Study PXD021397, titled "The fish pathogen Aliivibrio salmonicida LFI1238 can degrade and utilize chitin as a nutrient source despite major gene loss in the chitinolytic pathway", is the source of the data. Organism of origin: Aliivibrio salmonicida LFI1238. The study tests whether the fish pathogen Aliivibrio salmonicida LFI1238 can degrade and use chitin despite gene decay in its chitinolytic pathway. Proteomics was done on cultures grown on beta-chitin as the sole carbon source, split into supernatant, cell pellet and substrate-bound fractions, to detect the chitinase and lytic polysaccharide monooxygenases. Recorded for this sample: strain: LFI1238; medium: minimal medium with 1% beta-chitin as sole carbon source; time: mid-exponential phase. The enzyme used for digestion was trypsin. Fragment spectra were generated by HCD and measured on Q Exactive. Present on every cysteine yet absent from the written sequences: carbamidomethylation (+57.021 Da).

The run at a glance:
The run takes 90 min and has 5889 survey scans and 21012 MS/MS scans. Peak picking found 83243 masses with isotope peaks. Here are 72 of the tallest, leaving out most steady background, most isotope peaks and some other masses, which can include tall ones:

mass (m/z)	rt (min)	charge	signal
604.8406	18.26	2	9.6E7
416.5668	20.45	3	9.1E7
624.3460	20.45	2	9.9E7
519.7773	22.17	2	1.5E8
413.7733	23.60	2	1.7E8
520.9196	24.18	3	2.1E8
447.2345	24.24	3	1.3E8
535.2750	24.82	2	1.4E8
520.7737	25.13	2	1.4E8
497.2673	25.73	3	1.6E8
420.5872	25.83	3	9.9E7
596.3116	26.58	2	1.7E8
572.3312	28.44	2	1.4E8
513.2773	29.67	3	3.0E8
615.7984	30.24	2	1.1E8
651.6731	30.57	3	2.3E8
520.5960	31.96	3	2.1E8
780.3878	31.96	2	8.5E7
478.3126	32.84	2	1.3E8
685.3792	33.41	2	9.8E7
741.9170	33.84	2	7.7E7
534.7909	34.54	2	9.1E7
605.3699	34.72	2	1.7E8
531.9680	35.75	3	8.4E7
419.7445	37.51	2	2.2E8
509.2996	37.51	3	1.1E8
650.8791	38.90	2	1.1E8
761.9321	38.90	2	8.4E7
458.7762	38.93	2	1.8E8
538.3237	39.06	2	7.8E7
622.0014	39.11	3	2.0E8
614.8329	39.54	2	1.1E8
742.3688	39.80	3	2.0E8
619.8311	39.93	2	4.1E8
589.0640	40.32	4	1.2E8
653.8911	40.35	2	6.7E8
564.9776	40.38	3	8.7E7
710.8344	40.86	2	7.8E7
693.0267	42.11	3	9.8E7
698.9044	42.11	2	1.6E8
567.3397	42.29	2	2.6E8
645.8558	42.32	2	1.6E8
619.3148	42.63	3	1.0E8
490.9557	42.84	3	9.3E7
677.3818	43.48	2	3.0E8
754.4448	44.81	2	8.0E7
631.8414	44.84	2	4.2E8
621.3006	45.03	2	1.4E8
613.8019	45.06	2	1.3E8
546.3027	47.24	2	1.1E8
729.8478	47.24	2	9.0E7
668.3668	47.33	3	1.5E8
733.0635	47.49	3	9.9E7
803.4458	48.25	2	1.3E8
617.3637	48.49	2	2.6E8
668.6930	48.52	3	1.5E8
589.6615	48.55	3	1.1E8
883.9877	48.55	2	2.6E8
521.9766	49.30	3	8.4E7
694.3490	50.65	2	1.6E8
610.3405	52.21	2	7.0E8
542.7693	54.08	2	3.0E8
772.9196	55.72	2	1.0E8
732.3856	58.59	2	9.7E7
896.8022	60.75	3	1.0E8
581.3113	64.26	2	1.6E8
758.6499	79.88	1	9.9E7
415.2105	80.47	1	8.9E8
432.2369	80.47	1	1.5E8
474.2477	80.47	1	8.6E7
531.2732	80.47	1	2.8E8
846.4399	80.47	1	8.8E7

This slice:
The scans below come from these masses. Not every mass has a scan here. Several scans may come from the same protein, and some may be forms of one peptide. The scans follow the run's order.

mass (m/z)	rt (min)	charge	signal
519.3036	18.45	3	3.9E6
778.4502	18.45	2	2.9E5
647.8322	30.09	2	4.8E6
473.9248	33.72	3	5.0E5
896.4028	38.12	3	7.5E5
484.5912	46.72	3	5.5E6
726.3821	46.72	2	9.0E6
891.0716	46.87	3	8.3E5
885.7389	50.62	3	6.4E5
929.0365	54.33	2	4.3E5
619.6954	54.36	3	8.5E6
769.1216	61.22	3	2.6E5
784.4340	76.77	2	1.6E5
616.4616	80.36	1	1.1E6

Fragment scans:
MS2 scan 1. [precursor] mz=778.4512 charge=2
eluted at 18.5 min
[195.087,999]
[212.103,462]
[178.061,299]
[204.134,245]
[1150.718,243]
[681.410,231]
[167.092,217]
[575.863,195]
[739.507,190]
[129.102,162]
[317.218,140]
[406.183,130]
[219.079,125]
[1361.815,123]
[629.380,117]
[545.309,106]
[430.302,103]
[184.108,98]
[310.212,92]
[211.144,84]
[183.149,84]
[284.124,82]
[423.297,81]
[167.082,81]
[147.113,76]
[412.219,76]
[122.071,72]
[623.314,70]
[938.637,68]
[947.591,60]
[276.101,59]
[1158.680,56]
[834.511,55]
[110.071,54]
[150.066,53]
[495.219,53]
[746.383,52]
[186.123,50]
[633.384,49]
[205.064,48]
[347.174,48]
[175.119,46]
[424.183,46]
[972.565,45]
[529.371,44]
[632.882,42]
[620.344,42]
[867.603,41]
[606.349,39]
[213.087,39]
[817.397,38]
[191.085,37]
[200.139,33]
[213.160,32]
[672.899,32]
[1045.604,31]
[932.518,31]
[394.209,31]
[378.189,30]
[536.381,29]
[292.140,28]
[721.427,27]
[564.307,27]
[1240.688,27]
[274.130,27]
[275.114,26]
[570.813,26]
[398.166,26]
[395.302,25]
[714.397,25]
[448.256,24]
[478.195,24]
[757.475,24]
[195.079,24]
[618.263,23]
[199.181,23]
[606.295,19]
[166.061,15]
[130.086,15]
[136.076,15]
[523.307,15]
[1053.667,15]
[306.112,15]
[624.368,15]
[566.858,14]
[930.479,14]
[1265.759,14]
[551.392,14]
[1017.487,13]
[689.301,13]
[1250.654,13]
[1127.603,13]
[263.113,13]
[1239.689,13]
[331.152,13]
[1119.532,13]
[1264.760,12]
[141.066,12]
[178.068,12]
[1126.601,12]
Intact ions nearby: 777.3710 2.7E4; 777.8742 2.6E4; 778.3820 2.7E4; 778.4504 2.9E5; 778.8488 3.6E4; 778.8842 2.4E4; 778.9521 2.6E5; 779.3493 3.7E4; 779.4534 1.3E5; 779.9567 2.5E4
Proposed peptides:
1) GHPNPDAKPIVLIGK | confident
Source protein: Probable cytosol aminopeptidase (pepA, B6EMT2)
Interpreted peaks: b2+ 195.087, internal PN 212.103, y2+ 204.134, y11+ 1150.718, y13++ 681.410, a2+ 167.092, y11++ 575.863, y7+ 739.507, y1-H2O+ 129.102, y3+ 317.218, b4+ 406.183, y13+ 1361.815, y4+ 430.302, internal PN-CO 184.108, internal PIV 310.212, internal PI 211.144, internal PI-CO 183.149, internal PDA 284.124, internal PIVL 423.297, y1+ 147.113, internal PDAK 412.219, internal PNPDAK 623.314, y9+ 938.637, Imm-H 110.071, internal PNPDA 495.219, y2-H2O+ 186.123, y12++ iso1 633.384, internal PNPD 424.183, y5+ 529.371, y12++ 632.882, b12++ 620.344, y8+ 867.603, internal PD 213.087, b8+ 817.397, internal AK 200.139, internal IV 213.160, y13-NH3++ 672.899, a4+ 378.189, internal PIVLI 536.381, b3+ 292.140, b3-H2O+ 274.130, internal NPDA 398.166, b6+ 618.263, y1-NH3+ 130.086, y10+ 1053.667, y12-NH3++ 624.368, y11-H2O++ 566.858, y12+ iso1 1265.759, b7+ 689.301, b11+ iso1 1127.603, b12+ 1239.689, y12+ 1264.760, b11+ 1126.601

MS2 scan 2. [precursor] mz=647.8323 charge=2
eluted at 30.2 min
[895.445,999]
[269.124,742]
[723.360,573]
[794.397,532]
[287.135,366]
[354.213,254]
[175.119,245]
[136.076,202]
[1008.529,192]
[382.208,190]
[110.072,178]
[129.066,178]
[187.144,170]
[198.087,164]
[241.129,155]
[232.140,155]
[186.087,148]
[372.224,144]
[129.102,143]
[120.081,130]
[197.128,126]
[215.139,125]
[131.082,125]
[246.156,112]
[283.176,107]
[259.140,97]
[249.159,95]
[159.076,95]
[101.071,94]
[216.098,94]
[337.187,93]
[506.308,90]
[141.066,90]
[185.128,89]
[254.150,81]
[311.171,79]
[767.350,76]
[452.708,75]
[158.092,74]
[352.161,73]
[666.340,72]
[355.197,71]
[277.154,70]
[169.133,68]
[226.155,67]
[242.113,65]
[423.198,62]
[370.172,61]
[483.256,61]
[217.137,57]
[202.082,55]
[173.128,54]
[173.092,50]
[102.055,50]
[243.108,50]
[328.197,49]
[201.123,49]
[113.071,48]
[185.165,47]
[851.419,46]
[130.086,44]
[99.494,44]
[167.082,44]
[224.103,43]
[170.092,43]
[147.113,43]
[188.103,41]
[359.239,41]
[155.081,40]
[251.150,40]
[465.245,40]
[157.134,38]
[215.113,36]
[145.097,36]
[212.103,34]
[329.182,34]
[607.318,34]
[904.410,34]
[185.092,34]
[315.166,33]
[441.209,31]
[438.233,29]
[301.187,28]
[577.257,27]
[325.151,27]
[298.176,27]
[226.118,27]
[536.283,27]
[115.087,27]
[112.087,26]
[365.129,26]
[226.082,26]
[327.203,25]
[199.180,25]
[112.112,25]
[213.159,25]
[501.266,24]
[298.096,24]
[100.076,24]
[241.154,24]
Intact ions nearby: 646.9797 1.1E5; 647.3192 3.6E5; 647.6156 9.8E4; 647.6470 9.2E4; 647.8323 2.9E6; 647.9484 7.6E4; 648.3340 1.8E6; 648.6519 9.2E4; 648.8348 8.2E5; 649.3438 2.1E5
Proposed peptides:
1) AGGTITAGCFLAR | confident
Source protein: Probable cytosol aminopeptidase (pepA, B6EMT2)
Interpreted peaks: y8+ 895.445, b4-H2O+ 269.124, y6+ 723.360, y7+ 794.397, b4+ 287.135, y1+ 175.119, y9+ 1008.529, b5-H2O+ 382.208, b2+ 129.066, internal TI-CO 187.144, internal GGT-H2O 198.087, b3+ 186.087, Imm-F 120.081, internal TI-H2O 197.128, internal TI 215.139, internal GT-CO 131.082, y2+ 246.156, a4+ 259.140, internal GT 159.076, a2+ 101.071, internal GGT 216.098, y4+ 506.308, internal GT-H2O 141.066, internal LA 185.128, a3+ 158.092, y5+ 666.340, b6-H2O+ 483.256, internal TA 173.092, y3+ 359.239, internal TA-H2O 155.081, internal LA-CO 157.134, internal TA-CO 145.097, internal GGTI 329.182, Imm-R-NH3 112.087, internal GCF 365.129, b6+ 501.266

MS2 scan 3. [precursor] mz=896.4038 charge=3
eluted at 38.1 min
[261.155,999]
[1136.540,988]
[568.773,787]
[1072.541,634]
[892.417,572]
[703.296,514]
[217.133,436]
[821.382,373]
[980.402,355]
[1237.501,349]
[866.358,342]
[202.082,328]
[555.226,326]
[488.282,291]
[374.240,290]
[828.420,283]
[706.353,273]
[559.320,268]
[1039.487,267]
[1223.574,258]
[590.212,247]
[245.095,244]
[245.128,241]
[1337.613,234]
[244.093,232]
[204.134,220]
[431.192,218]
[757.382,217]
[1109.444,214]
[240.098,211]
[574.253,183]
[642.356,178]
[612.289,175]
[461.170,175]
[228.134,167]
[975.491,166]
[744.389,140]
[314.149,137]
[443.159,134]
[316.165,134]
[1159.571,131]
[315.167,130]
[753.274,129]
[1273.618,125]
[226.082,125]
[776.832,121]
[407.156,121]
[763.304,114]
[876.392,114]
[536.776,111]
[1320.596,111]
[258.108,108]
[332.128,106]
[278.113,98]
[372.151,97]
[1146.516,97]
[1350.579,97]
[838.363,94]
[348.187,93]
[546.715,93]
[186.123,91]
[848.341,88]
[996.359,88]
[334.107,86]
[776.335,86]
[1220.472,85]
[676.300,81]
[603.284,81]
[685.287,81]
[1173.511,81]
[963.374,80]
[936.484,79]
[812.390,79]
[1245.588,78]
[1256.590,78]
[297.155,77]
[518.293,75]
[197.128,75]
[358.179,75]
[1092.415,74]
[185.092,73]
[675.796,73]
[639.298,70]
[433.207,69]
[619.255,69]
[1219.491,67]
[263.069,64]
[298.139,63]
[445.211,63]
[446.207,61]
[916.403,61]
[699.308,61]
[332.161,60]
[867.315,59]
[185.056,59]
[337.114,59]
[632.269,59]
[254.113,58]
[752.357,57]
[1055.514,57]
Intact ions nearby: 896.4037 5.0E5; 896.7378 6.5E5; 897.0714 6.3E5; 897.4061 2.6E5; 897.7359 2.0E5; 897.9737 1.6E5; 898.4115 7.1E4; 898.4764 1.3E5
Proposed peptides:
1) LPM[+15.9949]SEEYNEQLNSPFADM[+15.9949]ANIGGK | confident
Source protein: Probable cytosol aminopeptidase (pepA, B6EMT2)
Interpreted peaks: y3+ 261.155, y11+ 1136.540, y11++ 568.773, y11-CH4SO+ 1072.541, y9+ 892.417, b6+ 703.296, internal PF-CO 217.133, y8+ 821.382, b8+ 980.402, b10+ 1237.501, b7+ 866.358, internal NS 202.082, y5+ 488.282, y4+ 374.240, y9-CH4SO+ 828.420, y7+ 706.353, y6+ 559.320, y10+ 1039.487, y12+ 1223.574, internal PM[+15.9949]SEE 590.212, internal PM[+15.9949] 245.095, internal PF 245.128, y13+ 1337.613, internal NE 244.093, y2+ 204.134, internal PFAD 431.192, y8-CH4SO+ 757.382, b9+ 1109.444, internal EQ-H2O 240.098, b5+ 574.253, y7-CH4SO+ 642.356, y12++ 612.289, internal PM[+15.9949]SE 461.170, internal LN 228.134, y10-CH4SO+ 975.491, internal SPF-H2O 314.149, internal PFA 316.165, y12-CH4SO+ 1159.571, internal LNS 315.167, internal PM[+15.9949]SEEY 753.274, y13-CH4SO+ 1273.618, internal NE-H2O 226.082, internal EYN 407.156, y11-CH4SO++ 536.776, y13-NH3+ 1320.596, internal EQ 258.108, internal PM[+15.9949]S 332.128, internal YN 278.113, internal NEQ 372.151, b11+ 1350.579, a7+ 838.363, y2-H2O+ 186.123, b7-H2O+ 848.341, internal ADM[+15.9949] 334.107, b10-NH3+ 1220.472, y12-H2O++ 603.284, b6-H2O+ 685.287, b10-CH4SO+ 1173.511, b8-NH3+ 963.374, internal LNS-H2O 297.155, b3+ 358.179, b9-NH3+ 1092.415, internal SP 185.092, b6-CH4SO+ 639.298, b10-H2O+ 1219.491, internal DM[+15.9949] 263.069, b4+ 445.211, internal NSPF 446.207, b8-CH4SO+ 916.403, internal SPF 332.161
Apparently also in the isolation window: AVFDIVCQNPEGINSK, 2+, precursor 895.94. Ions: y3+ 348.187, b4+ 433.207, y5+ 518.293, y7+ 744.389, y10+ 1146.516, y11+ 1245.588

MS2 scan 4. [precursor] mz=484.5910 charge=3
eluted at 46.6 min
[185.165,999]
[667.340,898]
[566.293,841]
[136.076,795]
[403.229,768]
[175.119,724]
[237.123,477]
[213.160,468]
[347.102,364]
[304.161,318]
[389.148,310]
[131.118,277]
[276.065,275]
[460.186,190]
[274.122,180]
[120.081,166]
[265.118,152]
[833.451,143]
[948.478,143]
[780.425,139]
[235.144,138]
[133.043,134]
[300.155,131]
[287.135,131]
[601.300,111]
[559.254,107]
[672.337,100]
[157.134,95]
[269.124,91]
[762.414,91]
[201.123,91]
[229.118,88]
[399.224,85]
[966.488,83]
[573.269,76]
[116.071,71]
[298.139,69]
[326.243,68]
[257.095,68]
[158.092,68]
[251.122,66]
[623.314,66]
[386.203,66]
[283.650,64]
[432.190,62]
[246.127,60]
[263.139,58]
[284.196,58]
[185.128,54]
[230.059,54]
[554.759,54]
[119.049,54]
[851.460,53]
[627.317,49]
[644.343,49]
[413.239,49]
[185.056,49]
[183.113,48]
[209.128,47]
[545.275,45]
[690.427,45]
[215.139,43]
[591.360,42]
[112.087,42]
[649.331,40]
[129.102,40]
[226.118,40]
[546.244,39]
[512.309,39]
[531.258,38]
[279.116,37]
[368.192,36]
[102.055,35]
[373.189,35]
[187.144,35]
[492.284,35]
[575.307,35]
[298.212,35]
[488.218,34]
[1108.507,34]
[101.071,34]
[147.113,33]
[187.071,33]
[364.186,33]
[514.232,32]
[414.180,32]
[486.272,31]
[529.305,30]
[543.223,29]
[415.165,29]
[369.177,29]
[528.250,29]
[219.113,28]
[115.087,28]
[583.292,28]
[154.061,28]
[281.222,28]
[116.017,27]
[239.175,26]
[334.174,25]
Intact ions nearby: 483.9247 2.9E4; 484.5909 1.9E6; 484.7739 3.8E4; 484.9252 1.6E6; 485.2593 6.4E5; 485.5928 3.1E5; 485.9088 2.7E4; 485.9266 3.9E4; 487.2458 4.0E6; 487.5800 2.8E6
Proposed peptides:
1) LVLCDALTYVER | confident
Source protein: Probable cytosol aminopeptidase (pepA, B6EMT2)
Interpreted peaks: a2+ 185.165, y5+ 667.340, y4+ 566.293, Imm-Y 136.076, y3+ 403.229, y1+ 175.119, internal TY-CO 237.123, b2+ 213.160, internal CDA 347.102, y2+ 304.161, internal LCD 389.148, internal CD 276.065, internal LCDA 460.186, internal LC 274.122, internal TY 265.118, y7-H2O+ 833.451, y8-H2O+ 948.478, y6+ 780.425, internal YV-CO 235.144, Imm-C(cam) 133.043, internal DAL 300.155, y2-NH3+ 287.135, b5+ 601.300, b6+ 672.337, internal AL-CO 157.134, y6-H2O+ 762.414, internal VE-CO 201.123, internal VE 229.118, y8+ 966.488, b3+ 326.243, y1-NH3+ 158.092, y3-NH3+ 386.203, y4++ 283.650, internal LC-CO 246.127, internal YV 263.139, internal AL 185.128, y9-H2O++ 554.759, y7+ 851.460, a6+ 644.343, internal LT 215.139, Imm-R-NH3 112.087, y5-H2O+ 649.331, Imm-E 102.055, internal VLC 373.189, internal LT-CO 187.144, internal VLCD 488.218, y9-H2O+ 1108.507, internal DA 187.071, internal TYV 364.186, b4+ 486.272, b5-H2O+ 583.292, y5++ 334.174

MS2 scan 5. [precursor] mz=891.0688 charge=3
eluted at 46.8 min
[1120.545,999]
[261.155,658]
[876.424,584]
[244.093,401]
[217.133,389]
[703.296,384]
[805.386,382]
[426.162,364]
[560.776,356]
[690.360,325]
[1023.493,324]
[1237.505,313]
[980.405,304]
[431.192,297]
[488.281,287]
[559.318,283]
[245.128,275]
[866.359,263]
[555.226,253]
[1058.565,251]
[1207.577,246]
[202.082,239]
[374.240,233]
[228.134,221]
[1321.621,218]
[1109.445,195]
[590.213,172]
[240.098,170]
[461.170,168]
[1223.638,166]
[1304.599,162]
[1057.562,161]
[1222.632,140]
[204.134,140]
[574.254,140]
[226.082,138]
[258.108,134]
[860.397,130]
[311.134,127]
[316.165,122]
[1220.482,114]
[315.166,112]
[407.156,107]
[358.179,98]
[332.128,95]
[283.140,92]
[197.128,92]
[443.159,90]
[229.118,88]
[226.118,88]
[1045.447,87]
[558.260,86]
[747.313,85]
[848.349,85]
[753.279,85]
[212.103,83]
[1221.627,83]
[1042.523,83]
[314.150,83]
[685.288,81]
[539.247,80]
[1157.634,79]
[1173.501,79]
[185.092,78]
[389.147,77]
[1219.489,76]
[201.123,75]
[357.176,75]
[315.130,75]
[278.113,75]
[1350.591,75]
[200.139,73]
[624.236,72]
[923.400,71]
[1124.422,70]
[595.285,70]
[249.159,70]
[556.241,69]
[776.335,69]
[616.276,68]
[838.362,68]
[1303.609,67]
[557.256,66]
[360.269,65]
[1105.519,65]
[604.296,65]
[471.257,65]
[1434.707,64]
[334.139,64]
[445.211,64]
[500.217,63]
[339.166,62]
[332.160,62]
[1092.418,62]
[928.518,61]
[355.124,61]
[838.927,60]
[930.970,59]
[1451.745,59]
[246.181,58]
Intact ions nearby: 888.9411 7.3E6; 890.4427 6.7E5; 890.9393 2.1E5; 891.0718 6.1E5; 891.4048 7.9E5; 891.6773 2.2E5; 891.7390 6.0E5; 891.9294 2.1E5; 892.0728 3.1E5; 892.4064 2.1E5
Compared with scan 3, the neutral mass is about 16.01 Da lighter. Recurring here: scan 3's b9+, b10+, b11+, y2+, y3+, y4+, y5+ and y6+. Moved by the same mass: that scan's y7+ to 690.360, y8+ to 805.386, y9+ to 876.424, y10+ to 1023.493, y11+ to 1120.545.
Proposed peptides:
1) LPM[+15.9949]SEEYNEQLNSPFADMANIGGK | confident
Source protein: Probable cytosol aminopeptidase (pepA, B6EMT2)
Interpreted peaks: y11+ 1120.545, y3+ 261.155, y9+ 876.424, internal NE 244.093, internal PF-CO 217.133, b6+ 703.296, y8+ 805.386, y11++ 560.776, y7+ 690.360, y10+ 1023.493, b10+ 1237.505, b8+ 980.405, internal PFAD 431.192, y5+ 488.281, y6+ 559.318, internal PF 245.128, b7+ 866.359, y12+ 1207.577, internal NS 202.082, y4+ 374.240, internal LN 228.134, y13+ 1321.621, b9+ 1109.445, internal PM[+15.9949]SEE 590.213, internal EQ-H2O 240.098, internal PM[+15.9949]SE 461.170, y13-NH3+ 1304.599, y2+ 204.134, b5+ 574.254, internal NE-H2O 226.082, internal EQ 258.108, internal PFA 316.165, b10-NH3+ 1220.482, internal LNS 315.166, internal EYN 407.156, b3+ 358.179, internal PM[+15.9949]S 332.128, b9-CH4SO+ 1045.447, b7-H2O+ 848.349, internal PM[+15.9949]SEEY 753.279, internal SPF-H2O 314.150, b6-H2O+ 685.288, b10-CH4SO+ 1173.501, internal SP 185.092, internal ADMA 389.147, b10-H2O+ 1219.489, internal YN 278.113, b11+ 1350.591, internal LN-CO 200.139, y12-H2O++ 595.285, b5-H2O+ 556.241, a7+ 838.362, y13-H2O+ 1303.609, y12++ 604.296, y5-NH3+ 471.257, y14+ 1434.707, internal FAD 334.139, b4+ 445.211, internal SPF 332.160, b9-NH3+ 1092.418

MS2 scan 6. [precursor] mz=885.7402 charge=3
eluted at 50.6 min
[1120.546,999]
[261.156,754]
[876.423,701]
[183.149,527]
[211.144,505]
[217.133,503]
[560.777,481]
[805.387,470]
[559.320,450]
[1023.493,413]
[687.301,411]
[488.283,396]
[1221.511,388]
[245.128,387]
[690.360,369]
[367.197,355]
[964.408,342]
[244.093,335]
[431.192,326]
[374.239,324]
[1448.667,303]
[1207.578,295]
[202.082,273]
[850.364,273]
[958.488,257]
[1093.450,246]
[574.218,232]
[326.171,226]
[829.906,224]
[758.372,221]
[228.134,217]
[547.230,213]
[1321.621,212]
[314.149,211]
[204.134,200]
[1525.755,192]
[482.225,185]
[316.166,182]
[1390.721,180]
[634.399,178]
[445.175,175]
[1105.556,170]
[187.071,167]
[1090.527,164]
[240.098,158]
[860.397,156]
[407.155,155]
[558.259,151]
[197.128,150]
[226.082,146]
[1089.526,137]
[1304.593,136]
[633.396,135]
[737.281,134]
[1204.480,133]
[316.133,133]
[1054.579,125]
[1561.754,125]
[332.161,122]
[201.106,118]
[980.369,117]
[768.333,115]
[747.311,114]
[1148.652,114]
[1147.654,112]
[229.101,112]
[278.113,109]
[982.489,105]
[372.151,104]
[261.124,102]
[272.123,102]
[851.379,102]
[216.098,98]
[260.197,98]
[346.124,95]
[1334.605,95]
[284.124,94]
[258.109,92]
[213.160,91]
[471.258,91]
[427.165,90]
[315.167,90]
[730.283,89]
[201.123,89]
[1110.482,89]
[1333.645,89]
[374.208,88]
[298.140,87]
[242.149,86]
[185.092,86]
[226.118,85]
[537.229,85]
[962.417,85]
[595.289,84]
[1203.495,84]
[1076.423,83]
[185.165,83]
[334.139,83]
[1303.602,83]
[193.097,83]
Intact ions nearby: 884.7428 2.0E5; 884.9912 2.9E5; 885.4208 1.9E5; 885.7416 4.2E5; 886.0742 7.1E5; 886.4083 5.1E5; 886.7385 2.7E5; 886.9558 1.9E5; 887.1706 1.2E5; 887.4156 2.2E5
Compared with scan 5, the neutral mass is about 15.99 Da lighter. Recurring here: scan 5's y7+, y8+, y9+, y10+, y11+, y11++, y12+ and y13+. Moved by the same mass: that scan's b5+ to 558.259, b6+ to 687.301, b7+ to 850.364, b8+ to 964.408, b9+ to 1093.450.
Proposed peptides:
1) LPMSEEYNEQLNSPFADMANIGGK | confident
Source protein: Probable cytosol aminopeptidase (pepA, B6EMT2)
Interpreted peaks: y11+ 1120.546, y3+ 261.156, y9+ 876.423, a2+ 183.149, b2+ 211.144, internal PF-CO 217.133, y11++ 560.777, y8+ 805.387, y6+ 559.320, y10+ 1023.493, b6+ 687.301, y5+ 488.283, b10+ 1221.511, internal PF 245.128, y7+ 690.360, b8+ 964.408, internal NE 244.093, internal PFAD 431.192, y4+ 374.239, y12+ 1207.578, internal NS 202.082, b7+ 850.364, b9+ 1093.450, internal PMSEE 574.218, internal LN 228.134, y13+ 1321.621, internal SPF-H2O 314.149, y2+ 204.134, internal PFA 316.166, internal PMSE 445.175, internal AD 187.071, internal EQ-H2O 240.098, internal EYN 407.155, b5+ 558.259, internal NE-H2O 226.082, y13-NH3+ 1304.593, internal PMSEEY 737.281, b10-NH3+ 1204.480, internal PMS 316.133, internal SPF 332.161, internal PM-CO 201.106, internal PM 229.101, internal YN 278.113, internal NEQ 372.151, internal NE-CO 216.098, internal SEE 346.124, b11+ 1334.605, internal EQ 258.109, y5-NH3+ 471.258, internal LNS 315.167, internal QL 242.149, internal SP 185.092, y12-H2O++ 595.289, b10-H2O+ 1203.495, b9-NH3+ 1076.423, internal FAD 334.139, y13-H2O+ 1303.602

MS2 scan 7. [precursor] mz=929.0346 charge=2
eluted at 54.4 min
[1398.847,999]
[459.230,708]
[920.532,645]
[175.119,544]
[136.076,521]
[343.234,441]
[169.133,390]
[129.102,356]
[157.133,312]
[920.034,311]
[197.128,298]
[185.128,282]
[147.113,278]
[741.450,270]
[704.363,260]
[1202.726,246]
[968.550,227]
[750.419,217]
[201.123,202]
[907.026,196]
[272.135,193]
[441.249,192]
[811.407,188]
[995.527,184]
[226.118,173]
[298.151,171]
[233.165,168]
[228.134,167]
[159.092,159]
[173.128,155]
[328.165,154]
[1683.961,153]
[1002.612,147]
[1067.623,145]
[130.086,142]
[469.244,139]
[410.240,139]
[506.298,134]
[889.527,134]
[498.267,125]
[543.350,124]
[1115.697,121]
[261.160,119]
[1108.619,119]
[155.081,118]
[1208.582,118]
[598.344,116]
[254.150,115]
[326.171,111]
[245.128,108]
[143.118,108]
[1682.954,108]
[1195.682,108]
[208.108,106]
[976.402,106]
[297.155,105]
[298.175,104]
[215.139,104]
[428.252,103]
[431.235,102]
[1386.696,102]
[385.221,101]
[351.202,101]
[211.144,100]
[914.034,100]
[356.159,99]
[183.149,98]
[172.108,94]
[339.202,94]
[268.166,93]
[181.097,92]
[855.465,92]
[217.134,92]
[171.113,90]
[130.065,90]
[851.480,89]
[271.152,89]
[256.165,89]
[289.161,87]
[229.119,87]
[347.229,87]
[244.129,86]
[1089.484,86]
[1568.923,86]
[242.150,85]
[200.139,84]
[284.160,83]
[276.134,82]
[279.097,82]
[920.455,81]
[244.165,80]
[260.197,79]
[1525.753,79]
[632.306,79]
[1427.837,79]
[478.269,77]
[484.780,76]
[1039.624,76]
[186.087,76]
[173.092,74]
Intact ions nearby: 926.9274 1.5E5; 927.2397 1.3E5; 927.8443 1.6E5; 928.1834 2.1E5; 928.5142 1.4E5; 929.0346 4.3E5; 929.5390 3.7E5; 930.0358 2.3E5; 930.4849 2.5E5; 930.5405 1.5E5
Proposed peptides:
1) GSTGRPVSLLVQFLLNR | probable
Source protein: Probable cytosol aminopeptidase (pepA, B6EMT2)
Interpreted peaks: y12+ 1398.847, b5+ 459.230, p-NH3++ 920.532, y1+ 175.119, p-H2O++ 920.034, y10+ 1202.726, b10+ 968.550, y2-NH3+ 272.135, b16+ iso1 1683.961, y8+ 1002.612, b11+ 1067.623, y7+ 889.527, y9+ 1115.697, b12++ 598.344, b16+ 1682.954, b12+ 1195.682, a5+ 431.235, y3-NH3+ 385.221, b9+ 855.465, y2-H2O+ 271.152, y2+ 289.161, b15+ 1568.923, internal PVS 284.160, b10++ 484.780, a11+ 1039.624

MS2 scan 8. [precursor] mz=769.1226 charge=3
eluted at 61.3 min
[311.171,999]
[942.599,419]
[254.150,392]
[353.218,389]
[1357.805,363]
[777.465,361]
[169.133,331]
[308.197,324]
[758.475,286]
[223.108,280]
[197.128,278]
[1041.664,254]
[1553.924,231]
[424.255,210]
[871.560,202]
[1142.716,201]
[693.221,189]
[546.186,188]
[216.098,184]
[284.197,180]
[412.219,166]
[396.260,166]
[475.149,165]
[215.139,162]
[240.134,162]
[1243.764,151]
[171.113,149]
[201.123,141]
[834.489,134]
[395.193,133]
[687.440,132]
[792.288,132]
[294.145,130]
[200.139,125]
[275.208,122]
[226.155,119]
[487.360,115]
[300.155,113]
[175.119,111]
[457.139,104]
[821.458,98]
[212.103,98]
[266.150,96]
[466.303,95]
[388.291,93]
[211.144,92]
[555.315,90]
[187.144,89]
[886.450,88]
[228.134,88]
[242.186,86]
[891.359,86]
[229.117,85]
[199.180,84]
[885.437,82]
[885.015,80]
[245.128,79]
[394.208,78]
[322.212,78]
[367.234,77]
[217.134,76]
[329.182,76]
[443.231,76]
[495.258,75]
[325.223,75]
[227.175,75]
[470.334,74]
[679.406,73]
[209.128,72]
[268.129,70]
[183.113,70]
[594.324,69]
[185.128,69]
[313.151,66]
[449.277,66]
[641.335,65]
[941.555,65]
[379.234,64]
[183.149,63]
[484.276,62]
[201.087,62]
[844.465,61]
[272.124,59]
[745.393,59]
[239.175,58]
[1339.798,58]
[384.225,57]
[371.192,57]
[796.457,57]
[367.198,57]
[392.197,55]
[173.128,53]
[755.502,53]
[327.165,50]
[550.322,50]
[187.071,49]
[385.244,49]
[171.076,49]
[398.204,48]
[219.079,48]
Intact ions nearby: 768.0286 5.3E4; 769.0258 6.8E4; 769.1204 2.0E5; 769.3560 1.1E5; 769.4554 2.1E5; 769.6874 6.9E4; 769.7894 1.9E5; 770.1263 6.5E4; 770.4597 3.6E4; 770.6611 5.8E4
Proposed peptides: unidentified

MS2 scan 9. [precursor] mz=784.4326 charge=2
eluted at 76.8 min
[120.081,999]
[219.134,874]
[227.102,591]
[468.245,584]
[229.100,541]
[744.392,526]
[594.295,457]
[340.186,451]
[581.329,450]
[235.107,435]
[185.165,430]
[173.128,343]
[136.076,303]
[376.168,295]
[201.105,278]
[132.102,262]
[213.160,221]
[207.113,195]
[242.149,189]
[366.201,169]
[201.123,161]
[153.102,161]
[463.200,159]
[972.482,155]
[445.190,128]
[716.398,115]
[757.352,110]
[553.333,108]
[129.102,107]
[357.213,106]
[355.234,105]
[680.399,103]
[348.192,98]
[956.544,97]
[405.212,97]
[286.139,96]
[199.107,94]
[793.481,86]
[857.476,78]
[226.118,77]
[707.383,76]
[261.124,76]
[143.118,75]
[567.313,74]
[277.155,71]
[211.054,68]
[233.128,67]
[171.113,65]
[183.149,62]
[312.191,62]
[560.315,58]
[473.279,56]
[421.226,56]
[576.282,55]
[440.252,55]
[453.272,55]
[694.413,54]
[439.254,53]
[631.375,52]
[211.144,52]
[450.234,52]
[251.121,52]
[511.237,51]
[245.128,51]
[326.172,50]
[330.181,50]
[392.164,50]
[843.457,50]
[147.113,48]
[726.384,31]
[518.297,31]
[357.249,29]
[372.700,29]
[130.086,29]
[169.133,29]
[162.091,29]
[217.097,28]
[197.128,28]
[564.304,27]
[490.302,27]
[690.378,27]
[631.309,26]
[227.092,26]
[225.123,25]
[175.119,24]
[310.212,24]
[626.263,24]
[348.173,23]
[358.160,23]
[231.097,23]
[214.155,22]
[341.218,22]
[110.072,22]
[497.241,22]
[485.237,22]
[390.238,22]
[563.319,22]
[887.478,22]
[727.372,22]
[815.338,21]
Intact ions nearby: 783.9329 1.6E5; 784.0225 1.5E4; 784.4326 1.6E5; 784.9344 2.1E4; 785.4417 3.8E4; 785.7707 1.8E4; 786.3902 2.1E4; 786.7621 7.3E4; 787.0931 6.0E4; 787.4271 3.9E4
Proposed peptides: unknown

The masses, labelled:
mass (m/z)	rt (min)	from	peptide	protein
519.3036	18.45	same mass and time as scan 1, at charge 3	GHPNPDAKPIVLIGK	pepA
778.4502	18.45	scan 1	GHPNPDAKPIVLIGK	pepA
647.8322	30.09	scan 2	AGGTITAGCFLAR	pepA
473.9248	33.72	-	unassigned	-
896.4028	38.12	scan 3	LPM[+15.9949]SEEYNEQLNSPFADM[+15.9949]ANIGGK	pepA
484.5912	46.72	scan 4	LVLCDALTYVER	pepA
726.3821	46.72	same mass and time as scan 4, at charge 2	LVLCDALTYVER	pepA
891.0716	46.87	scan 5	LPM[+15.9949]SEEYNEQLNSPFADMANIGGK	pepA
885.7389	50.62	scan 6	LPMSEEYNEQLNSPFADMANIGGK	pepA
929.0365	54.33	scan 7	GSTGRPVSLLVQFLLNR	pepA
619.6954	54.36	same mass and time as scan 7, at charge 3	GSTGRPVSLLVQFLLNR	pepA
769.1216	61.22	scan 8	unassigned	-
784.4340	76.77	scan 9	unassigned	-
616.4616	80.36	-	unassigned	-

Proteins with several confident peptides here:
- Scans 1, 2, 3, 4, 5, 6 and 7: 5 peptides of Probable cytosol aminopeptidase (pepA, B6EMT2). These scans cover residues 255-269, 356-367, 419-455 and 479-495 of its 502 residues.